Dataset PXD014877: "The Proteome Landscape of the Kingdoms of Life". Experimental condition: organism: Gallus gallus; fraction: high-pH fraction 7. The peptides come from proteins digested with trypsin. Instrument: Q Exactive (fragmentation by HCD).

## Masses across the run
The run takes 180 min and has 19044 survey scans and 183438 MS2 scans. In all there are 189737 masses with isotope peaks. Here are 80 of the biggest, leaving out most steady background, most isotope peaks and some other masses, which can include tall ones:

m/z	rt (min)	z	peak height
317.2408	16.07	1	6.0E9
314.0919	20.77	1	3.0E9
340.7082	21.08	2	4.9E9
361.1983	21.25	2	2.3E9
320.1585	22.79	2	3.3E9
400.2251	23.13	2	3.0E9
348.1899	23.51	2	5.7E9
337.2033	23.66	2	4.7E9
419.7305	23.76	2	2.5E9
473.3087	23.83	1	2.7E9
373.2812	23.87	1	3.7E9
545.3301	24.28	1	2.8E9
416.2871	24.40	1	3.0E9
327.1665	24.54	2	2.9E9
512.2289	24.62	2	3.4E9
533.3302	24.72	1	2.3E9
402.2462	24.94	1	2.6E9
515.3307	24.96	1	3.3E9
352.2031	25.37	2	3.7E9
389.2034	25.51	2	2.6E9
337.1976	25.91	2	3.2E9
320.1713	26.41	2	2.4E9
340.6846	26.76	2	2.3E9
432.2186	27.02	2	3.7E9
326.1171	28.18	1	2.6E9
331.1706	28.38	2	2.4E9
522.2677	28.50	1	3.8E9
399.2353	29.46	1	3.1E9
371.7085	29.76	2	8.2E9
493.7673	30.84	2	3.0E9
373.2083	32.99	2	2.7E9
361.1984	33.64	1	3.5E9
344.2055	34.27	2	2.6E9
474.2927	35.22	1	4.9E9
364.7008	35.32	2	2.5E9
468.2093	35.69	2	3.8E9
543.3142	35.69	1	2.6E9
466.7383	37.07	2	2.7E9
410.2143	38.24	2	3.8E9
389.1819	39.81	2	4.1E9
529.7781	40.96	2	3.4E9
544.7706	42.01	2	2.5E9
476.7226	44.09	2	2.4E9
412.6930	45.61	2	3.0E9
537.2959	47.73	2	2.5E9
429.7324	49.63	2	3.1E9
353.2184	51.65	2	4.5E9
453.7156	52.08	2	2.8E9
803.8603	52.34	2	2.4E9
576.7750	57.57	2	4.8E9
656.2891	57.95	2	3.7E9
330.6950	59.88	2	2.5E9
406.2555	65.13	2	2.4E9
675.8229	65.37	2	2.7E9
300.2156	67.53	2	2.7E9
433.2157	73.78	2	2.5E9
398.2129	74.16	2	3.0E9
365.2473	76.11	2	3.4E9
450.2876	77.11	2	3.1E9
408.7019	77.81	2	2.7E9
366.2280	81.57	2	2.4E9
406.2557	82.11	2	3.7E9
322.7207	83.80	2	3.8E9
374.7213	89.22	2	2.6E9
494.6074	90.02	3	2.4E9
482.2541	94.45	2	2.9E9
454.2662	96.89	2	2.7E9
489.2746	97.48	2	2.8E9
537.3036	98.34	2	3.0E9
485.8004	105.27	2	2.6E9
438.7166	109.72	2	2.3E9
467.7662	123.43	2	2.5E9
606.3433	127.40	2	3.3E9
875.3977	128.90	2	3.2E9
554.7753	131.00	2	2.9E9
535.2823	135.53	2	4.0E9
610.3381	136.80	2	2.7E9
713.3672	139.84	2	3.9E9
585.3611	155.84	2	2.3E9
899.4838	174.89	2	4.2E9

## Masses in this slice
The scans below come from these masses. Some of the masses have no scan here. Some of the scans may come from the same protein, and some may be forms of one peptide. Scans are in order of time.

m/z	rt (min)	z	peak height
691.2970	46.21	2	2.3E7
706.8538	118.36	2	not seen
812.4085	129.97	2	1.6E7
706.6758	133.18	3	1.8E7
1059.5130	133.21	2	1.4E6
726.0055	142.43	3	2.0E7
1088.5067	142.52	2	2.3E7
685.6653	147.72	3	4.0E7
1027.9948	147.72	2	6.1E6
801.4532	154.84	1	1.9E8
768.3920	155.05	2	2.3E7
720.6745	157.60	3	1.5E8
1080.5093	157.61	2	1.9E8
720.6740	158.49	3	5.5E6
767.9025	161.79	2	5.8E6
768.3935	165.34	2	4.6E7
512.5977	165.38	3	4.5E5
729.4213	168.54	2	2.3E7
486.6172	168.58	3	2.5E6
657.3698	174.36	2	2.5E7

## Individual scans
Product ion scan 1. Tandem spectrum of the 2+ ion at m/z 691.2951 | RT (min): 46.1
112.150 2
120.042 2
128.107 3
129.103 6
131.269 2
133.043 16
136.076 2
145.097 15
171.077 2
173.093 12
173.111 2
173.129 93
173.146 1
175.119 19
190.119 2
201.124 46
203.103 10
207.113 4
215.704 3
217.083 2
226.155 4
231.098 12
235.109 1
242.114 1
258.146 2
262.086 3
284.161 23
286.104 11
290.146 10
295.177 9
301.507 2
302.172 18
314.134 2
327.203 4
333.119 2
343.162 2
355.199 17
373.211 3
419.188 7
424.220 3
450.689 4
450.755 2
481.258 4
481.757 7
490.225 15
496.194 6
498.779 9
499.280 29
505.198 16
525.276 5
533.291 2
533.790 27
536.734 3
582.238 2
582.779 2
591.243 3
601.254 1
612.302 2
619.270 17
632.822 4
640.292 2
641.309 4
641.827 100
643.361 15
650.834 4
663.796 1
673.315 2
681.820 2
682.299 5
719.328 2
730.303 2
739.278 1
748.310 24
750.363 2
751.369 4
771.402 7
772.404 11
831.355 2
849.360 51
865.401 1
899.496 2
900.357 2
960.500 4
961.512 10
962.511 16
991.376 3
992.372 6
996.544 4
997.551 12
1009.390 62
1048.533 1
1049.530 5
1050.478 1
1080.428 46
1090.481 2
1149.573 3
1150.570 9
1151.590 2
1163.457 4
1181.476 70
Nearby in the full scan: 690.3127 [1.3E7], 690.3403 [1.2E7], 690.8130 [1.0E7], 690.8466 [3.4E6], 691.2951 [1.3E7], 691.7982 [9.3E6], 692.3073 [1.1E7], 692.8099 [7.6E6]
Hits:
#1 SITAC[+57.0215]TEEAEDR | almost certain
From: DH domain-containing protein (A0A8V0WZG3)
Ion assignments:
133.043: immonium C(cam)
145.097: internal-TA-CO
173.093: internal-TA
173.129: a2
175.119: y1
201.124: b2
203.103: internal-TE-CO
231.098: internal-TE
262.086: internal-C[+57.0215]T
284.161: b3-H2O
290.146: y2
302.172: b3
355.199: b4-H2O
373.211: b4
419.188: y3
490.225: y4
496.194: y8-H2O(2+)
505.198: y8(2+)
582.238: y10-H2O(2+)
591.243: y10(2+)
601.254: y5-H2O
619.270: y5
682.299: parent-H2O(2+)
730.303: y6-H2O
748.310: y6
831.355: y7-H2O
849.360: y7
991.376: y8-H2O
992.372: y8-NH3
1009.390: y8
1080.428: y9
1163.457: y10-H2O
1181.476: y10

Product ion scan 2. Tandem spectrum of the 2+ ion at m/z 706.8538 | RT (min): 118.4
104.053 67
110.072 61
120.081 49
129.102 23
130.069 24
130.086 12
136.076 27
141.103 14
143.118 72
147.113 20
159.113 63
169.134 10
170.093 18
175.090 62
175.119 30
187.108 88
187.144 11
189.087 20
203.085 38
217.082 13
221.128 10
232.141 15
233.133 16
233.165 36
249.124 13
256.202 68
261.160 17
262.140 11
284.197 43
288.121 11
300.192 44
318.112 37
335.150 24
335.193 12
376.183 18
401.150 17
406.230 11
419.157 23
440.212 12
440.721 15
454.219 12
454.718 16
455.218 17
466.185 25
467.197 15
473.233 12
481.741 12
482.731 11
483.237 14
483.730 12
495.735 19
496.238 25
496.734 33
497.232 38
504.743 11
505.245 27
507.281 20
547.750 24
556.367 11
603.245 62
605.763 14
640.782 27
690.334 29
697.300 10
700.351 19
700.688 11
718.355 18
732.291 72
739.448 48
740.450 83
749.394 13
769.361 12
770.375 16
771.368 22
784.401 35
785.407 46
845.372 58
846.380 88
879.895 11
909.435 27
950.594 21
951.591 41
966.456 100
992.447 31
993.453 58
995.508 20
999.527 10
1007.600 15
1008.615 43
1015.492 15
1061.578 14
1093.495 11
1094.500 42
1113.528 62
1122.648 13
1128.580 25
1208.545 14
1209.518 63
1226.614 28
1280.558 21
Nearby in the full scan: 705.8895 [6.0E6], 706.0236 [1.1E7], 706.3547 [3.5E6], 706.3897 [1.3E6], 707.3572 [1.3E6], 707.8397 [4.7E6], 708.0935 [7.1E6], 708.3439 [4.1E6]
Hits:
#1 SVLFGC[+57.0215]ELTASTK | highly likely
From: Nucleophosmin/nucleoplasmin 3 (NPM3, A0A8V0ZN24)
Ion assignments:
120.081: immonium F
129.102: y1-H2O
130.086: y1-NH3
147.113: y1
159.113: a2
187.108: b2
300.192: b3
335.193: y3
406.230: y4
455.218: y8(2+)
483.730: y9(2+)
507.281: y5
749.394: y7
909.435: y8
966.456: y9
1113.528: y10
1226.614: y11

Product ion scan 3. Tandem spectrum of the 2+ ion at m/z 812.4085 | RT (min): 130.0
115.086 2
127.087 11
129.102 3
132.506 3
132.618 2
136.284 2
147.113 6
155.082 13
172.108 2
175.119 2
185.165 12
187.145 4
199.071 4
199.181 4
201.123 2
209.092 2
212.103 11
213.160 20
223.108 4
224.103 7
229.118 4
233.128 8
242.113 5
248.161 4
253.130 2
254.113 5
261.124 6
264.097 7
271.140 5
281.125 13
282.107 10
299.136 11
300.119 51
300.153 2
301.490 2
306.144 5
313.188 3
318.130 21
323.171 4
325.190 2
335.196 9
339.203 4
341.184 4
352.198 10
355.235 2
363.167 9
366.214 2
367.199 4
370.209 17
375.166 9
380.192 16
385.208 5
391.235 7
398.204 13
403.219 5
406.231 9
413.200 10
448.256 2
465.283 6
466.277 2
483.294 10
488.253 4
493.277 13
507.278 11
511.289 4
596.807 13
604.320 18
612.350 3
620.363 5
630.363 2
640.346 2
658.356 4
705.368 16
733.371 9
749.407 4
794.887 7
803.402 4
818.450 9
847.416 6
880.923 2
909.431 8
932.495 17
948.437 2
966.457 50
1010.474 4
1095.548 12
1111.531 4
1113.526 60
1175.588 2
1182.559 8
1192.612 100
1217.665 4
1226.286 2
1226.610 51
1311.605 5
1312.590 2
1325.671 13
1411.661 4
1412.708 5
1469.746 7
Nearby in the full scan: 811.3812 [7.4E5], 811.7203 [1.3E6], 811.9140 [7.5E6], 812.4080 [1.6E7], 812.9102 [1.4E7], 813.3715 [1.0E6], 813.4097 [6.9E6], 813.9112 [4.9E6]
Compared with scan 2, the neutral mass is about 211.11 Da heavier. Recurring here: that scan's y3, y4, y5, y7, y8, y9, y10 and y11. Shifted by that mass: scan 2's b3 to 511.289 (b6 here).
Hits:
#1 GPGSVLFGC[+57.0215]ELTASTK | almost certain
From: Nucleophosmin/nucleoplasmin 3 (NPM3, A0A8V0ZN24)
Ion assignments:
127.087: a2
129.102: y1-H2O
147.113: y1
155.082: b2
212.103: b3
224.103: internal-PGS-H2O
242.113: internal-PGS
248.161: y2
271.140: a4
281.125: b4-H2O
299.136: b4
335.196: y3
341.184: internal-PGSV
370.209: a5
380.192: b5-H2O
398.204: b5
406.231: y4
483.294: a6
493.277: b6-H2O
507.278: y5
511.289: b6
620.363: y6
630.363: a7
640.346: b7-H2O
658.356: b7
749.407: y7
803.402: parent-H2O(2+)
909.431: y8
966.457: y9
1113.526: y10
1226.610: y11
1325.671: y12
1412.708: y13
1469.746: y14

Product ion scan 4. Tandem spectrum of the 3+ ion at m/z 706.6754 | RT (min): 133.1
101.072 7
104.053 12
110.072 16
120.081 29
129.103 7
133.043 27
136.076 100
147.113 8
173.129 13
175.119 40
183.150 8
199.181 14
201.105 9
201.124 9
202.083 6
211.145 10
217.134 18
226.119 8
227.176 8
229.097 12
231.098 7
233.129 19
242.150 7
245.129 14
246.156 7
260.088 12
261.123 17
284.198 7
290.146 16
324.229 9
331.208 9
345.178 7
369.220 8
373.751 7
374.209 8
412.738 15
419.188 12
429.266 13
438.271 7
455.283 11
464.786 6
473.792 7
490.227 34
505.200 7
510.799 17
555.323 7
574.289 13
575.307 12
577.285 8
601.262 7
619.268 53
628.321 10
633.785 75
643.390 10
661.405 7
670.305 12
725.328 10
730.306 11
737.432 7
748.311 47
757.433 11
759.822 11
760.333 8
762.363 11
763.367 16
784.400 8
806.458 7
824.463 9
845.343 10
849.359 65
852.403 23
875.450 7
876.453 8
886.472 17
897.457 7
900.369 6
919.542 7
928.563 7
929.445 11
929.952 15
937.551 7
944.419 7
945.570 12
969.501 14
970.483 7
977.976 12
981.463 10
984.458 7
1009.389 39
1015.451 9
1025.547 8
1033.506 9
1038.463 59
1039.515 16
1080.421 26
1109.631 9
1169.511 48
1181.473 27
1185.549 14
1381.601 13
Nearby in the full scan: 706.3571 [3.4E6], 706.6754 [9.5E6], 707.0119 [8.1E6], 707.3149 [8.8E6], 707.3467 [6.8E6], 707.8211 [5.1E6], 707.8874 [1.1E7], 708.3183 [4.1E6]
Against scan 1, this peptide measures about 736.43 Da heavier. The peaks in common include scan 1's y4, y5, y6, y7, y8, y8(2+), y9 and y10. Shifted by that mass: scan 1's b2 to 937.551 (b8 here), b4 to 1109.631 (b10 here).
Hits:
#1 YPLLLHSITAC[+57.0215]TEEAEDR | almost certain
From: DH domain-containing protein (A0A8V0WZG3)
Ion assignments:
110.072: immonium H
133.043: immonium C(cam)
136.076: immonium Y
173.129: internal-SI-CO
175.119: y1
183.150: internal-PL-CO
199.181: internal-LL-CO
201.124: internal-SI
211.145: internal-PL
227.176: internal-LL
231.098: internal-TE
233.129: a2
261.123: b2
290.146: y2
324.229: internal-PLL
369.220: b6(2+)
374.209: b3
412.738: b7(2+)
419.188: y3
490.227: y4
505.200: y8(2+)
510.799: b9-H2O(2+)
555.323: b10(2+)
601.262: y5-H2O
619.268: y5
661.405: internal-PLLLHS
730.306: y6-H2O
737.432: b6
748.311: y6
759.822: y13(2+)
806.458: b7-H2O
824.463: b7
849.359: y7
919.542: b8-H2O
929.445: y16(2+)
929.952: y16(2+)+i
937.551: b8
977.976: y17(2+)
1009.389: y8
1080.421: y9
1109.631: b10
1181.473: y10
1381.601: y12

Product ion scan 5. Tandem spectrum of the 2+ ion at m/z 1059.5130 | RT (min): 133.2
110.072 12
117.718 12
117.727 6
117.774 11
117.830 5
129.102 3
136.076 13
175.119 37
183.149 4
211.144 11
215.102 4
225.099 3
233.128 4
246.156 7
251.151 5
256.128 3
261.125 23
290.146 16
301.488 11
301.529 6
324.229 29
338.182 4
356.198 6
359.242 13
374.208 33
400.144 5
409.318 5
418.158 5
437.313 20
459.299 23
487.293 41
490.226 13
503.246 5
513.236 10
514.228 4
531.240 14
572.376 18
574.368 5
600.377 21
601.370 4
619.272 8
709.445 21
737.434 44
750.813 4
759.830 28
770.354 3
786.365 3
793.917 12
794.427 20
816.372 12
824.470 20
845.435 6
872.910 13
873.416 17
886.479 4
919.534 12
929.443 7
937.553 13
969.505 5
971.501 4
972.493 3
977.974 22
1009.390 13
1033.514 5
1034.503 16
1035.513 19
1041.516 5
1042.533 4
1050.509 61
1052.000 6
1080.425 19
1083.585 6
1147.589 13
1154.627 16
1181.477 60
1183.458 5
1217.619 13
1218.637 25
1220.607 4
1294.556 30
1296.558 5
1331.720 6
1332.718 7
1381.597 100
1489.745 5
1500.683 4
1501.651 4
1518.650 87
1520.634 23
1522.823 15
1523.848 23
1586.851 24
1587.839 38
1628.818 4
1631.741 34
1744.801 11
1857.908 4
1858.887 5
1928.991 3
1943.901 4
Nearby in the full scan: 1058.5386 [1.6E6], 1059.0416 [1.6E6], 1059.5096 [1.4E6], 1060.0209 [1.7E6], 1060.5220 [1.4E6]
The same neutral mass as scan 4, at another charge and at about the same time. Shared peaks include scan 4's y4, y5, y8, y9, y10, y12, y13(2+) and y17(2+).
Hits:
#1 YPLLLHSITAC[+57.0215]TEEAEDR | almost certain
From: DH domain-containing protein (A0A8V0WZG3)
Ion assignments:
110.072: immonium H
136.076: immonium Y
175.119: y1
183.149: internal-PL-CO
211.144: internal-PL
225.099: internal-HS
233.128: a2
251.151: internal-LH
261.125: b2
290.146: y2
324.229: internal-PLL
338.182: internal-LHS
356.198: b3-H2O
374.208: b3
437.313: internal-PLLL
459.299: a4
487.293: b4
490.226: y4
574.368: internal-PLLLH
600.377: b5
619.272: y5
709.445: a6
737.434: b6
759.830: y13(2+)
816.372: y14(2+)
824.470: b7
872.910: y15(2+)
873.416: y15(2+)+i
919.534: b8-H2O
937.553: b8
977.974: y17(2+)
1009.390: y8
1050.509: parent-H2O(2+)
1080.425: y9
1181.477: y10
1294.556: y11
1381.597: y12
1518.650: y13
1628.818: b14
1631.741: y14
1744.801: y15
1857.908: y16
1943.901: b17

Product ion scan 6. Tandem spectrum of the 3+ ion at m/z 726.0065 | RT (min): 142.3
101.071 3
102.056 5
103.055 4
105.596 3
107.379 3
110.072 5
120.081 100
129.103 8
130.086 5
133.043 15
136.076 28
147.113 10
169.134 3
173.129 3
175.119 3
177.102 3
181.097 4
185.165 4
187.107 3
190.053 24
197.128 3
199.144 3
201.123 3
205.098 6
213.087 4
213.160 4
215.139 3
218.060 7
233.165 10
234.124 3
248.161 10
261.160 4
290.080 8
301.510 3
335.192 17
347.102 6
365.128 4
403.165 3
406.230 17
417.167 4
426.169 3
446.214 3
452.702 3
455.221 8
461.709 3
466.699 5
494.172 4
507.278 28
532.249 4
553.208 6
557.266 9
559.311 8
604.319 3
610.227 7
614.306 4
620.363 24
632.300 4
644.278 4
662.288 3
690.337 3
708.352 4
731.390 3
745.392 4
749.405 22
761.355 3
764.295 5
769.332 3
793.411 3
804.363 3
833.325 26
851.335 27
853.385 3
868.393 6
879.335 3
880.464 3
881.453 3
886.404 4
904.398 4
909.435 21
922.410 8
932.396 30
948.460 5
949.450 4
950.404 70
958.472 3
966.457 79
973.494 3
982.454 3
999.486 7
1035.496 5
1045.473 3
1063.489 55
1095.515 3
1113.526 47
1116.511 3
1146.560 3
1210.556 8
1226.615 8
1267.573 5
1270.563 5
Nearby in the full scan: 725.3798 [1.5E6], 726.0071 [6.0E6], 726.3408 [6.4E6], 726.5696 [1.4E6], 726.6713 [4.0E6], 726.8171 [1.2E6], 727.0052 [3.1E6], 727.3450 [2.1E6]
Against scan 3, this peptide measures about 552.20 Da heavier. Shared peaks include scan 3's y4, y5, y6, y7, y8, y9, y10 and y11. Moved by the same mass: scan 3's b4 to 851.335 (b8 here), b5 to 950.404 (b9 here), b6 to 1063.489 (b10 here), b7 to 1210.556 (b11 here).
Hits:
#1 [+42.0106]-M[+15.9949]EPHGPGSVLFGC[+57.0215]ELTASTK | almost certain
From: Nucleophosmin/nucleoplasmin 3 (NPM3, A0A8V0ZN24)
Ion assignments:
102.056: immonium E
110.072: immonium H
120.081: immonium F
129.103: y1-H2O
130.086: y1-NH3
133.043: immonium C(cam)
147.113: y1
177.102: internal-FG-CO
185.165: internal-VL-CO
187.107: internal-SV
190.053: b1
197.128: internal-LT-H2O
205.098: internal-FG
213.160: internal-VL
215.139: internal-LT
218.060: internal-GC[+57.0215]
233.165: internal-LF-CO
248.161: y2
261.160: internal-LF
290.080: internal-C[+57.0215]E
335.192: y3
347.102: internal-GC[+57.0215]E
365.128: internal-FGC[+57.0215]
403.165: internal-C[+57.0215]EL
406.230: y4
417.167: b8-H2O(2+)
426.169: b8(2+)
446.214: y8-H2O(2+)
455.221: y8(2+)
466.699: b9-H2O(2+)
494.172: internal-FGC[+57.0215]E
507.278: y5
532.249: b10(2+)
553.208: b4
557.266: y10(2+)
610.227: b5
620.363: y6
731.390: y7-H2O
749.405: y7
833.325: b8-H2O
851.335: b8
886.404: b9-CH4SO
909.435: y8
922.410: a9
932.396: b9-H2O
950.404: b9
966.457: y9
999.486: b10-CH4SO
1035.496: a10
1045.473: b10-H2O
1063.489: b10
1095.515: y10-H2O
1113.526: y10
1146.560: b11-CH4SO
1210.556: b11
1226.615: y11
1267.573: b12

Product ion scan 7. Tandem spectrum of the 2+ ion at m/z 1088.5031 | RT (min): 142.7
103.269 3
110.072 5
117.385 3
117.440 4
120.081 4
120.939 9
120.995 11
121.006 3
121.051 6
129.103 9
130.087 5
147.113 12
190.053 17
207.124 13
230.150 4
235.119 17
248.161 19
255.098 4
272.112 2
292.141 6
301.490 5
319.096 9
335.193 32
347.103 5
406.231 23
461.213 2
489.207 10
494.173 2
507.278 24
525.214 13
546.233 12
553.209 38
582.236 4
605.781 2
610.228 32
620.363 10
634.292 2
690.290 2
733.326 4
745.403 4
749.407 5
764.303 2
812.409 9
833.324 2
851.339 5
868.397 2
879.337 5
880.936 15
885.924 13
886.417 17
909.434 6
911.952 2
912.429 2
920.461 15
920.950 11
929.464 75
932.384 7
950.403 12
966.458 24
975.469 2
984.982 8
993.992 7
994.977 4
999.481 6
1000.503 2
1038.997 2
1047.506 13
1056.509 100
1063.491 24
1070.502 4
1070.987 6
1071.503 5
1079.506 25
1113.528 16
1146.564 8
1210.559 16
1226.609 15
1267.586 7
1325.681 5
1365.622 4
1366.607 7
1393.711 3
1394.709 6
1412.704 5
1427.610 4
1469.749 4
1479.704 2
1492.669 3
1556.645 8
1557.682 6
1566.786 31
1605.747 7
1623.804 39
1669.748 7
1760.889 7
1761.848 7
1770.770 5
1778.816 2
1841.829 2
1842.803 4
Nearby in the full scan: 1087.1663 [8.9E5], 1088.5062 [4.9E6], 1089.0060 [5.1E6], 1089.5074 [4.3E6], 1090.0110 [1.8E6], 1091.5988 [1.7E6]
The same neutral mass as scan 6, in a different charge state and at about the same time. Recurring here: that scan's y4, y5, y6, y7, y8, y9, y10 and y11.
Hits:
#1 [+42.0106]-M[+15.9949]EPHGPGSVLFGC[+57.0215]ELTASTK | almost certain
From: Nucleophosmin/nucleoplasmin 3 (NPM3, A0A8V0ZN24)
Ion assignments:
110.072: immonium H
120.081: immonium F
129.103: y1-H2O
130.087: y1-NH3
147.113: y1
190.053: b1
207.124: internal-PH-CO
230.150: y2-H2O
235.119: internal-PH
248.161: y2
255.098: b2-CH4SO
292.141: internal-PHG
319.096: b2
335.193: y3
347.103: internal-GC[+57.0215]E
406.231: y4
489.207: b4-CH4SO
494.173: internal-FGC[+57.0215]E
507.278: y5
525.214: a4
546.233: b5-CH4SO
553.209: b4
582.236: a5
605.781: b11(2+)
610.228: b5
620.363: y6
634.292: b12(2+)
749.407: y7
764.303: b7
812.409: y16(2+)
833.324: b8-H2O
851.339: b8
880.936: y17(2+)
909.434: y8
920.461: y18-H2O(2+)
920.950: y18-NH3(2+)
929.464: y18(2+)
932.384: b9-H2O
950.403: b9
966.458: y9
984.982: y19-H2O(2+)
993.992: y19(2+)
1056.509: parent-CH4SO(2+)
1063.491: b10
1079.506: parent-H2O(2+)
1113.528: y10
1146.564: b11-CH4SO
1210.559: b11
1226.609: y11
1267.586: b12
1325.681: y12
1394.709: y13-H2O
1412.704: y13
1427.610: b13
1469.749: y14
1556.645: b14
1566.786: y15
1605.747: b15-CH4SO
1623.804: y16
1669.748: b15
1760.889: y17
1770.770: b16
1841.829: b17

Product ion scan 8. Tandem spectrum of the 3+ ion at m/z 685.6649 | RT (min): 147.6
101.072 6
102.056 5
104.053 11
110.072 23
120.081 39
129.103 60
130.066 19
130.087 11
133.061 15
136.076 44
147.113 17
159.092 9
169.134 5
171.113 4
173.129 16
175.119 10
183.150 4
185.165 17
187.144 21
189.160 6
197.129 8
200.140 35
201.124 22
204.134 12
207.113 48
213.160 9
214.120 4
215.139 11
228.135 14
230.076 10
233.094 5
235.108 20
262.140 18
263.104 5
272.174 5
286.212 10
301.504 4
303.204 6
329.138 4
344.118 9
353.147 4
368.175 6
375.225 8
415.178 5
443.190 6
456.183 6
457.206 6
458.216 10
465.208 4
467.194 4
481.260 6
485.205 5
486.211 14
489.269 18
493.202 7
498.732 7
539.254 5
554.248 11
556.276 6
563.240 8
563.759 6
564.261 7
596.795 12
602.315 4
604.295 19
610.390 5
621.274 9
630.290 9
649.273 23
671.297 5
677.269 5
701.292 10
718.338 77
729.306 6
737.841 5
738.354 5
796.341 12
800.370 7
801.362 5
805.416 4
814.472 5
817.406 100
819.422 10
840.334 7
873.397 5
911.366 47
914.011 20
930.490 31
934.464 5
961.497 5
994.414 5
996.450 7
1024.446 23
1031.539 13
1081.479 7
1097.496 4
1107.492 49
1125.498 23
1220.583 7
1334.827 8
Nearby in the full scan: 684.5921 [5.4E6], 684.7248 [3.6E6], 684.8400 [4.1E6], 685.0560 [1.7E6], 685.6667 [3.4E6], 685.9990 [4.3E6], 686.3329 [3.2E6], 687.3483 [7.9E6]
Hits:
#1 AYNHYFDLTIVNDNLDK | almost certain
From: Protein associated with LIN7 2, MAGUK p55 family member (MPP6, A0A8V0X5I3)
Ion assignments:
110.072: immonium H
120.081: immonium F
129.103: y1-H2O
130.087: y1-NH3
136.076: immonium Y
147.113: y1
185.165: internal-IV-CO
187.144: internal-LT-CO
197.129: internal-LT-H2O
200.140: internal-NL-CO
207.113: a2
213.160: internal-IV
214.120: internal-VN
215.139: internal-LT
228.135: internal-NL
230.076: internal-ND
235.108: b2
262.140: y2
263.104: internal-FD
344.118: internal-NDN
375.225: y3
443.190: internal-VNDN
456.183: b7(2+)
457.206: internal-NDNL
458.216: a4
486.211: b4
489.269: y4
539.254: internal-YFDL
554.248: b9-H2O(2+)
604.295: y5
621.274: a5
649.273: b5
718.338: y6
796.341: b6
817.406: y7
911.366: b7
930.490: y8
1024.446: b8
1031.539: y9
1107.492: b9-H2O
1125.498: b9
1220.583: b10-H2O

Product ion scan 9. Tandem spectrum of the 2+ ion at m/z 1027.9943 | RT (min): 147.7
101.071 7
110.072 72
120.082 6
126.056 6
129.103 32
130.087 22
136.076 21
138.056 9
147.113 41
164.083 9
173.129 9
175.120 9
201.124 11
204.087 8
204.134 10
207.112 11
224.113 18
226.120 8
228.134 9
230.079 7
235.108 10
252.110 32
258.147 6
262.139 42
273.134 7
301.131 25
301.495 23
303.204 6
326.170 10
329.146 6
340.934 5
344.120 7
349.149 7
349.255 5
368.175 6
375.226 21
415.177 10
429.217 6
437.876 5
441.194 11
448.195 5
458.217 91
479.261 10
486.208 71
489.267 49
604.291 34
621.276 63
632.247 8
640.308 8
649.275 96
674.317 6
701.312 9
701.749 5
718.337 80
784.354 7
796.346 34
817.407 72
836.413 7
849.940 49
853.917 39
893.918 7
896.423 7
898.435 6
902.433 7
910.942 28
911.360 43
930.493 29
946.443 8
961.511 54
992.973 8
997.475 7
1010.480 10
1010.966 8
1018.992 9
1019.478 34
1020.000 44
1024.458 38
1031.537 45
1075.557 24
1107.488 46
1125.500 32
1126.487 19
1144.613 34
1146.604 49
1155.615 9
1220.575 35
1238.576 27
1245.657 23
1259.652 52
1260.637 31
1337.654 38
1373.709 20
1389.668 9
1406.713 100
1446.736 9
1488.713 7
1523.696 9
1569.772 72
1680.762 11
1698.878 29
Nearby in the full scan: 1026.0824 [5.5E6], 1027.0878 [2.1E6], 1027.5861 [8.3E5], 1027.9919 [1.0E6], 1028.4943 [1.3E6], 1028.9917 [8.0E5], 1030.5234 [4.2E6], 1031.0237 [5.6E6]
Same neutral mass as scan 8, at another charge and at about the same time. Shared peaks include scan 8's y2, y3, y4, y5, y6, y7, y8 and y9.
Hits:
#1 AYNHYFDLTIVNDNLDK | almost certain
From: Protein associated with LIN7 2, MAGUK p55 family member (MPP6, A0A8V0X5I3)
Ion assignments:
110.072: immonium H
120.082: immonium F
129.103: y1-H2O
130.087: y1-NH3
136.076: immonium Y
147.113: y1
207.112: a2
224.113: internal-NH-CO
228.134: internal-NL
230.079: internal-ND
235.108: b2
252.110: internal-NH
262.139: y2
273.134: internal-HY-CO
301.131: internal-HY
329.146: internal-VND
344.120: internal-NDN
349.149: b3
375.226: y3
448.195: internal-HYF
458.217: a4
486.208: b4
489.267: y4
604.291: y5
621.276: a5
632.247: b5-NH3
649.275: b5
701.312: y6-NH3
718.337: y6
796.346: b6
817.407: y7
853.917: y14(2+)
902.433: y15-NH3(2+)
910.942: y15(2+)
911.360: b7
930.493: y8
946.443: b16-NH3(2+)
1018.992: parent-H2O(2+)
1019.478: parent-NH3(2+)
1024.458: b8
1031.537: y9
1107.488: b9-H2O
1125.500: b9
1144.613: y10
1220.575: b10-H2O
1238.576: b10
1259.652: y11
1337.654: b11
1389.668: y12-NH3
1406.713: y12
1569.772: y13
1680.762: b14

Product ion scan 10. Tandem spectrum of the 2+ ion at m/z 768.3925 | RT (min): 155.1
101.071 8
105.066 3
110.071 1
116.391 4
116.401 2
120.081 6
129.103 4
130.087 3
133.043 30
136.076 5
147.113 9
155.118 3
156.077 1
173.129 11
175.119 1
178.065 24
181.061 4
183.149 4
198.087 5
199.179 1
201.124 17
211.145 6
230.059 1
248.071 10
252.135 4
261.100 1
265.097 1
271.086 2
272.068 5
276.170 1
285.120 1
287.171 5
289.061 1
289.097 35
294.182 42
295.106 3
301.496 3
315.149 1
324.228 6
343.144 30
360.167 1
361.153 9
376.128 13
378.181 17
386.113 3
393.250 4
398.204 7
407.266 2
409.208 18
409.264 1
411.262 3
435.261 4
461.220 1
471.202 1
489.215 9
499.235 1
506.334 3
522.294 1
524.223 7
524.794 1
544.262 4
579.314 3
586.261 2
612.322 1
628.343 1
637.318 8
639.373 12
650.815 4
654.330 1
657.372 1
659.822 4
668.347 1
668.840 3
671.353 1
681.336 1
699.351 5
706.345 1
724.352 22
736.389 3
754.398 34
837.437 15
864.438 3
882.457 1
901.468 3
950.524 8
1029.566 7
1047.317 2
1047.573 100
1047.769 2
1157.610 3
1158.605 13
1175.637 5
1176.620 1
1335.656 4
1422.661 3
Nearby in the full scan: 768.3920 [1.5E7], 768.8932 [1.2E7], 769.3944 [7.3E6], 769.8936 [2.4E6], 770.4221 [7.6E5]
Hits:
#1 LSC[+57.0215]QPLLSLDN[+0.9840]FK | almost certain
From: Nucleophosmin/nucleoplasmin 3 (NPM3, A0A8V0ZN24)
Ion assignments:
101.071: immonium Q
120.081: immonium F
129.103: y1-H2O
130.087: y1-NH3
133.043: immonium C(cam)
147.113: y1
173.129: a2
183.149: internal-PL-CO
201.124: b2
211.145: internal-PL
230.059: internal-SC[+57.0215]-H2O
248.071: internal-SC[+57.0215]
261.100: internal-C[+57.0215]Q-CO
276.170: y2-H2O
289.097: internal-C[+57.0215]Q
294.182: y2
324.228: internal-PLL
343.144: b3-H2O
361.153: b3
376.128: internal-SC[+57.0215]Q
409.208: y3
411.262: internal-PLLS
461.220: a4
471.202: b4-H2O
489.215: b4
499.235: internal-C[+57.0215]QPL
579.314: y10-H2O(2+)
586.261: b5
637.318: y5
639.373: internal-PLLSLD
659.822: y11-NH3(2+)
671.353: a6
681.336: b6-H2O
699.351: b6
706.345: y6-H2O
724.352: y6
837.437: y7
950.524: y8
1029.566: y9-H2O
1047.573: y9
1157.610: y10-H2O
1158.605: y10-NH3
1175.637: y10
1335.656: y11

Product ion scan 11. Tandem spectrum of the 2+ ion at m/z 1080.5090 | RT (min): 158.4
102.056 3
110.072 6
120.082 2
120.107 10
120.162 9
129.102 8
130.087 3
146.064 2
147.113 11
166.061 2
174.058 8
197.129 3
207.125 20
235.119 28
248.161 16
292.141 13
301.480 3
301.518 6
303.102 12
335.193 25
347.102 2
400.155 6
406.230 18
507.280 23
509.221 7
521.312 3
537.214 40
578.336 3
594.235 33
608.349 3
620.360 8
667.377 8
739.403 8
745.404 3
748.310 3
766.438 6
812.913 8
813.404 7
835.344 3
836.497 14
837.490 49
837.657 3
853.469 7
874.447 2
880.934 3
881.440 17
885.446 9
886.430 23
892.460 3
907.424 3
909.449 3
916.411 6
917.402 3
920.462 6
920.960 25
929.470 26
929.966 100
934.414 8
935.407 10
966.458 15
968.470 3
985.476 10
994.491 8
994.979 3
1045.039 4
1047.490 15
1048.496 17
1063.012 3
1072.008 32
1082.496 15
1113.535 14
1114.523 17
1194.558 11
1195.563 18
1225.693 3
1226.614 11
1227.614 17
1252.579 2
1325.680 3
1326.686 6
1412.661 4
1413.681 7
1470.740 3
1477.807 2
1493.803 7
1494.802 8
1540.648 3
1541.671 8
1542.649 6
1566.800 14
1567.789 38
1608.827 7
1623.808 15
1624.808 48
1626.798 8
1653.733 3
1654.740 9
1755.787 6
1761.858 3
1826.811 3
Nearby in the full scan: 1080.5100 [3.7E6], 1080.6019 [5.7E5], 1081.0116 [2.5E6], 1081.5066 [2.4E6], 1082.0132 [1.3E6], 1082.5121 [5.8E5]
Relative to scan 7, this peptide measures about 15.99 Da lighter. Shared peaks include that scan's y9, y10, y11, y12, y15, y16, y17(2+) and y18(2+). Shifted by that mass: that scan's b2 to 303.102, b4 to 537.214, b5 to 594.235, b7 to 748.310, b8 to 835.344.
Hits:
#1 [+42.0106]-MEPHGPGSVLFGC[+57.0215]ELTASTK | almost certain
From: Nucleophosmin/nucleoplasmin 3 (NPM3, A0A8V0ZN24)
Ion assignments:
102.056: immonium E
110.072: immonium H
120.082: immonium F
129.102: y1-H2O
130.087: y1-NH3
146.064: a1
147.113: y1
174.058: b1
248.161: y2
292.141: internal-PHG
303.102: b2
335.193: y3
347.102: internal-GC[+57.0215]E
400.155: b3
406.230: y4
507.280: y5
509.221: a4
537.214: b4
594.235: b5
620.360: y6
748.310: b7
835.344: b8
880.934: y17(2+)
909.449: y8
916.411: b9-H2O
920.462: y18-H2O(2+)
920.960: y18-NH3(2+)
929.470: y18(2+)
934.414: b9
966.458: y9
985.476: y19-NH3(2+)
1047.490: b10
1048.496: b10+i
1072.008: parent-NH3(2+)
1113.535: y10
1194.558: b11
1226.614: y11
1227.614: y11+i
1325.680: y12
1540.648: b14
1566.800: y15
1623.808: y16
1653.733: b15

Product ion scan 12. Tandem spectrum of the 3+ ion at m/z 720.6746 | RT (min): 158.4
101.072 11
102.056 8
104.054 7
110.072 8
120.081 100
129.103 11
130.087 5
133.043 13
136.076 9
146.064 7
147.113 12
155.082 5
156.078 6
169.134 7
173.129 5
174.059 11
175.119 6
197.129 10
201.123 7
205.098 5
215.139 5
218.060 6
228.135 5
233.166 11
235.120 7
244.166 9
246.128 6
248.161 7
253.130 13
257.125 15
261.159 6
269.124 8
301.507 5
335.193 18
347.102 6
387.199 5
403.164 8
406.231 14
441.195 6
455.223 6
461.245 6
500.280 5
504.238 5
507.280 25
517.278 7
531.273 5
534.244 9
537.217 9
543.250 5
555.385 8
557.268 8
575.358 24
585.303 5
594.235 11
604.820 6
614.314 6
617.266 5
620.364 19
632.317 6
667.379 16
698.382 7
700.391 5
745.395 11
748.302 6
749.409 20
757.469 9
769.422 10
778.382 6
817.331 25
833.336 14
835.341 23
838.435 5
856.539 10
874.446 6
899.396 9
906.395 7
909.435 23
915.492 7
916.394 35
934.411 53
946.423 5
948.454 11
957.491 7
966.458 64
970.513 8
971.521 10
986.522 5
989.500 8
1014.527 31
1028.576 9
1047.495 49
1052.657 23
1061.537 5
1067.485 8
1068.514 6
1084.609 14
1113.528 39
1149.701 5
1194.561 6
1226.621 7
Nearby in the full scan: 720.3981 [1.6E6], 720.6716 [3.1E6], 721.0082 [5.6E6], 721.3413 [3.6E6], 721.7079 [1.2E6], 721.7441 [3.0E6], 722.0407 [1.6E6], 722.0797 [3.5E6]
The same neutral mass as scan 11, in a different charge state and at about the same time. Recurring here: scan 11's y3, y4, y5, y6, y8, y9, y10 and y11.
Hits:
#1 [+42.0106]-MEPHGPGSVLFGC[+57.0215]ELTASTK | almost certain
From: Nucleophosmin/nucleoplasmin 3 (NPM3, A0A8V0ZN24)
Ion assignments:
102.056: immonium E
104.054: immonium M
110.072: immonium H
120.081: immonium F
129.103: y1-H2O
130.087: y1-NH3
133.043: immonium C(cam)
146.064: a1
147.113: y1
155.082: internal-GP
174.059: b1
197.129: internal-LT-H2O
205.098: internal-FG
215.139: internal-LT
218.060: internal-GC[+57.0215]
233.166: internal-LF-CO
235.120: internal-PH
248.161: y2
261.159: internal-LF
335.193: y3
347.102: internal-GC[+57.0215]E
403.164: internal-C[+57.0215]EL
406.231: y4
455.223: y8(2+)
507.280: y5
537.217: b4
557.268: y10(2+)
594.235: b5
620.364: y6
749.409: y7
817.331: b8-H2O
835.341: b8
909.435: y8
916.394: b9-H2O
934.411: b9
948.454: y9-H2O
966.458: y9
1047.495: b10
1113.528: y10
1194.561: b11
1226.621: y11

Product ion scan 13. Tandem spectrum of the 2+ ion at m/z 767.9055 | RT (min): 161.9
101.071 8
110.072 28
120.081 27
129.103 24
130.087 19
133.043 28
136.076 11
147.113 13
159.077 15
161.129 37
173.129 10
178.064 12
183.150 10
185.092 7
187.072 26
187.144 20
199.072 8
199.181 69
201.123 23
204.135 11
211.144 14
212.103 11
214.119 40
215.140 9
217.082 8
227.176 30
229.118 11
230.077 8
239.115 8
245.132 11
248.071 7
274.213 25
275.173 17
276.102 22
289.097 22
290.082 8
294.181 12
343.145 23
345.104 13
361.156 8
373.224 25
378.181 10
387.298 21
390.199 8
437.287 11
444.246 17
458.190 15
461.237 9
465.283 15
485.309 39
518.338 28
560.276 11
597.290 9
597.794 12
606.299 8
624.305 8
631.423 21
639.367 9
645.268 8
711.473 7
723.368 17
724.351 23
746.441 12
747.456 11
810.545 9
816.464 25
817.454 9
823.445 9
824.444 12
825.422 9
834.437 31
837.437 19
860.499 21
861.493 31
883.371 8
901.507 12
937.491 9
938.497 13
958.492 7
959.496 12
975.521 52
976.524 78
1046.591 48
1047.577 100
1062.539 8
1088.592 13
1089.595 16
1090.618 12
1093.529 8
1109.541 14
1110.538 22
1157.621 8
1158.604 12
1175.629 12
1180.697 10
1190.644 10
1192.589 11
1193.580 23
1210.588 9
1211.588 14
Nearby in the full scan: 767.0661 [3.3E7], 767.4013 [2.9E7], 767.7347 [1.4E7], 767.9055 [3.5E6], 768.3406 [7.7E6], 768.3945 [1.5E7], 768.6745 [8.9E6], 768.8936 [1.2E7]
Relative to scan 10, the neutral mass is about 0.97 Da lighter. Recurring here: that scan's b2, b3, y1 and y2. Moved by the same mass: scan 10's y6 to 723.368, y9 to 1046.591.
Hits:
#1 LSC[+57.0215]QPLLSLDNFK | highly likely
From: Nucleophosmin/nucleoplasmin 3 (NPM3, A0A8V0ZN24)
Ion assignments:
101.071: immonium Q
120.081: immonium F
129.103: y1-H2O
130.087: y1-NH3
133.043: immonium C(cam)
147.113: y1
173.129: a2
201.123: b2
294.181: y2
343.145: b3-H2O
361.156: b3
723.368: y6
1046.591: y9
1157.621: y10-NH3
Another precursor seems to contribute: LLEGPSEVIIPQLK, charge 2, m/z 768.45; its peaks: b2 227.176, y4 485.309, y6 711.473, y7 810.545, y11 1180.697

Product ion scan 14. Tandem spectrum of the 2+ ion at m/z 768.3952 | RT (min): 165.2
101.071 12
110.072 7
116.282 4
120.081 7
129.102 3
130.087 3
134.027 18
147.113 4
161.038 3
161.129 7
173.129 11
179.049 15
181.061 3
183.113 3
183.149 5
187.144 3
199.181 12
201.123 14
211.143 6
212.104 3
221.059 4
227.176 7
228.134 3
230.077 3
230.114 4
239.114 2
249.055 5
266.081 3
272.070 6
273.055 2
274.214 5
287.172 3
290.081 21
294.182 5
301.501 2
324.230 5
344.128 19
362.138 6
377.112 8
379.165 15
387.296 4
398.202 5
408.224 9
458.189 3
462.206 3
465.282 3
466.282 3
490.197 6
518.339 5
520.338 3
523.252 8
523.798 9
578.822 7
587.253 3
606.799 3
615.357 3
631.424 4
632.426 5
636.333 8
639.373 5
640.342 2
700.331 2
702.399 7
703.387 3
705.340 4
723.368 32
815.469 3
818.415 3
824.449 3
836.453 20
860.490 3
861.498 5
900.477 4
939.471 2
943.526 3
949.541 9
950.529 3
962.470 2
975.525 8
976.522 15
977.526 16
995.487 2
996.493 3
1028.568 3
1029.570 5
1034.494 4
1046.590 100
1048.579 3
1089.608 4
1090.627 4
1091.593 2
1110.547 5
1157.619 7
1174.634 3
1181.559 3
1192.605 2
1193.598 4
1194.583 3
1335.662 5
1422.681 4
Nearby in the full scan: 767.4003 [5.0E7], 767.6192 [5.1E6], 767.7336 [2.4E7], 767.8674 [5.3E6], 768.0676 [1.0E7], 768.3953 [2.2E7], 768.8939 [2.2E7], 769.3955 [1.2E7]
Same precursor as scan 10, but 10 min later. A modification may sit on another residue here, which would move the fragments between the two sites. Recurring here: scan 10's b2, y1, y2 and y11.
Hits:
#1 LSC[+57.0215]Q[+0.9840]PLLSLDNFK | almost certain
From: Nucleophosmin/nucleoplasmin 3 (NPM3, A0A8V0ZN24)
Ion assignments:
120.081: immonium F
129.102: y1-H2O
130.087: y1-NH3
147.113: y1
173.129: a2
183.113: b2-H2O
183.149: internal-PL-CO
199.181: internal-LL-CO
201.123: b2
211.143: internal-PL
227.176: internal-LL
230.077: internal-DN
290.081: internal-C[+57.0215]Q[+0.9840]
294.182: y2
324.230: internal-PLL
377.112: internal-SC[+57.0215]Q[+0.9840]
408.224: y3
462.206: a4
490.197: b4
523.252: y4
523.798: y9(2+)
587.253: b5
636.333: y5
639.373: internal-PLLSLD
700.331: b6
723.368: y6
836.453: y7
949.541: y8
1029.570: y9-NH3
1046.590: y9
1110.547: b10-H2O
1157.619: y10-H2O
1335.662: y11

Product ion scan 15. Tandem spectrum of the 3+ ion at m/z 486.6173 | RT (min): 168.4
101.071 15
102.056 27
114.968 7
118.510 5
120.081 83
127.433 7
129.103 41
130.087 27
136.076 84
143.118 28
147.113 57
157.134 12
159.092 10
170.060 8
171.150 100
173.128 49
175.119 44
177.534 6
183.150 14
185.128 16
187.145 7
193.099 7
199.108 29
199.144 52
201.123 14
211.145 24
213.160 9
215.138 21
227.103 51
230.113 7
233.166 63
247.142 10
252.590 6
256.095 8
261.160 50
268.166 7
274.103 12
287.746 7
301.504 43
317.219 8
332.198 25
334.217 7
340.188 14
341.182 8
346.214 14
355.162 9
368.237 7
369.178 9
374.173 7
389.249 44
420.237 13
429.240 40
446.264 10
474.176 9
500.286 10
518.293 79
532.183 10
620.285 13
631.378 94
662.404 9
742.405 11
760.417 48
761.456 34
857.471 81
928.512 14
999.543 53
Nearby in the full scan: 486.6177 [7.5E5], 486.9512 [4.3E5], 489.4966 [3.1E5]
Hits:
#1 VVFIAAPELETLR | almost certain
From: Protein associated with LIN7 2, MAGUK p55 family member (MPP6, A0A8V0X5I3)
Ion assignments:
102.056: immonium E
120.081: immonium F
157.134: internal-IA-CO
171.150: a2
175.119: y1
185.128: internal-IA
187.145: internal-TL-CO
199.108: internal-PE-CO
199.144: b2
215.138: internal-TL
227.103: internal-PE
233.166: internal-FI-CO
247.142: internal-VF
261.160: internal-FI
332.198: internal-FIA
340.188: internal-PEL
346.214: b3
369.178: internal-AAPE
389.249: y3
420.237: y7-H2O(2+)
429.240: y7(2+)
500.286: y9(2+)
518.293: y4
631.378: y5
742.405: y6-H2O
760.417: y6
857.471: y7
928.512: y8
999.543: y9

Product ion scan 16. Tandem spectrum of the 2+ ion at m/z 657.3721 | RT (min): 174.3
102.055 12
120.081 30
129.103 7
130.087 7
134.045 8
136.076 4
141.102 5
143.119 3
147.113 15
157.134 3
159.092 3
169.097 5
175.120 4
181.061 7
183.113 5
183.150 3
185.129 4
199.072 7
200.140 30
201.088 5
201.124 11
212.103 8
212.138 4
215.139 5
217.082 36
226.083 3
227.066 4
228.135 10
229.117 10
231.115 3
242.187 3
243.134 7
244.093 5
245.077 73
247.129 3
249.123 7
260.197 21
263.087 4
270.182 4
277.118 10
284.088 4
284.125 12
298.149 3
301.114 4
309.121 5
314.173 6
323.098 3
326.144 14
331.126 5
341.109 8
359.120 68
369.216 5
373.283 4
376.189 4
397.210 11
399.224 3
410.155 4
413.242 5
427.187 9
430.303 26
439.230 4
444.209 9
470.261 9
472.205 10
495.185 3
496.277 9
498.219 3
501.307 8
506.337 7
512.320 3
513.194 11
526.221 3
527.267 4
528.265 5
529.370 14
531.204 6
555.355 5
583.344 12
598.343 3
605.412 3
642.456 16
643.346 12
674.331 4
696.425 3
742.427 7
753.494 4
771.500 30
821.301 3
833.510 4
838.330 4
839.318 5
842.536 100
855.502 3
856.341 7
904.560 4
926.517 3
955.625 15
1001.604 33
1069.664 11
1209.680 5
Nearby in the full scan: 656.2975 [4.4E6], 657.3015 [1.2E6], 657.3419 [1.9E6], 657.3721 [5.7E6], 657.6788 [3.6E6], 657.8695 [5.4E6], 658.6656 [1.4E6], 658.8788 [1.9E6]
Hits:
#1 DENIAELVGILK | almost certain
From: Protein associated with LIN7 2, MAGUK p55 family member (MPP6, A0A8V0X5I3)
Ion assignments:
102.055: immonium E
129.103: y1-H2O
130.087: y1-NH3
147.113: y1
157.134: internal-IA-CO
185.129: internal-IA
200.140: internal-NI-CO
201.088: internal-AE
215.139: internal-EL-CO
217.082: a2
226.083: internal-EN-H2O
227.066: b2-H2O
228.135: internal-NI
242.187: y2-H2O
243.134: internal-EL
244.093: internal-EN
245.077: b2
260.197: y2
270.182: internal-LVG
314.173: internal-IAE
331.126: a3
341.109: b3-H2O
359.120: b3
373.283: y3
399.224: internal-ELVG
413.242: internal-AELV
430.303: y4
444.209: a4
472.205: b4
526.221: b5-NH3
529.370: y5
642.456: y6
753.494: y7-H2O
771.500: y7
842.536: y8
955.625: y9
1069.664: y10

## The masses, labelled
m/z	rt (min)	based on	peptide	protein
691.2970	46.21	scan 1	SITAC[+57.0215]TEEAEDR	DH domain-containing protein (A0A8V0WZG3)
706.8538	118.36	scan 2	SVLFGC[+57.0215]ELTASTK	NPM3
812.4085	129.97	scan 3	GPGSVLFGC[+57.0215]ELTASTK	NPM3
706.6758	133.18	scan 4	YPLLLHSITAC[+57.0215]TEEAEDR	DH domain-containing protein (A0A8V0WZG3)
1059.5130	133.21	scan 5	YPLLLHSITAC[+57.0215]TEEAEDR	DH domain-containing protein (A0A8V0WZG3)
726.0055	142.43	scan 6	[+42.0106]-M[+15.9949]EPHGPGSVLFGC[+57.0215]ELTASTK	NPM3
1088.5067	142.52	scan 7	[+42.0106]-M[+15.9949]EPHGPGSVLFGC[+57.0215]ELTASTK	NPM3
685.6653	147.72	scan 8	AYNHYFDLTIVNDNLDK	MPP6
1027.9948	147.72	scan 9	AYNHYFDLTIVNDNLDK	MPP6
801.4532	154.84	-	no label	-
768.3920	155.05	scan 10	LSC[+57.0215]QPLLSLDN[+0.9840]FK	NPM3
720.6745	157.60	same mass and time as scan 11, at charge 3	[+42.0106]-MEPHGPGSVLFGC[+57.0215]ELTASTK	NPM3
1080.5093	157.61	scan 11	[+42.0106]-MEPHGPGSVLFGC[+57.0215]ELTASTK	NPM3
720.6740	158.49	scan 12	[+42.0106]-MEPHGPGSVLFGC[+57.0215]ELTASTK	NPM3
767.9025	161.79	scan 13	LSC[+57.0215]QPLLSLDNFK	NPM3
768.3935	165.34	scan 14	LSC[+57.0215]Q[+0.9840]PLLSLDNFK	NPM3
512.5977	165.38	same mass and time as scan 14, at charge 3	LSC[+57.0215]Q[+0.9840]PLLSLDNFK	NPM3
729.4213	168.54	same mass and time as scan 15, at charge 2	VVFIAAPELETLR	MPP6
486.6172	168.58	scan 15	VVFIAAPELETLR	MPP6
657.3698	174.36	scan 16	DENIAELVGILK	MPP6

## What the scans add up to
- Scans 1, 4 and 5: 2 peptides of DH domain-containing protein (A0A8V0WZG3). These scans cover residues 476-493 of its 658 residues.
- Scans 2, 3, 6, 7, 10, 11, 12, 13 and 14: 4 peptides of Nucleophosmin/nucleoplasmin 3 (NPM3, A0A8V0ZN24). These scans cover residues 1-20 and 155-167 of its 228 residues.
- Scans 8, 9, 15 and 16: 3 peptides of Protein associated with LIN7 2, MAGUK p55 family member (MPP6, A0A8V0X5I3). These scans cover residues 117-128, 496-508 and 542-558 of its 583 residues.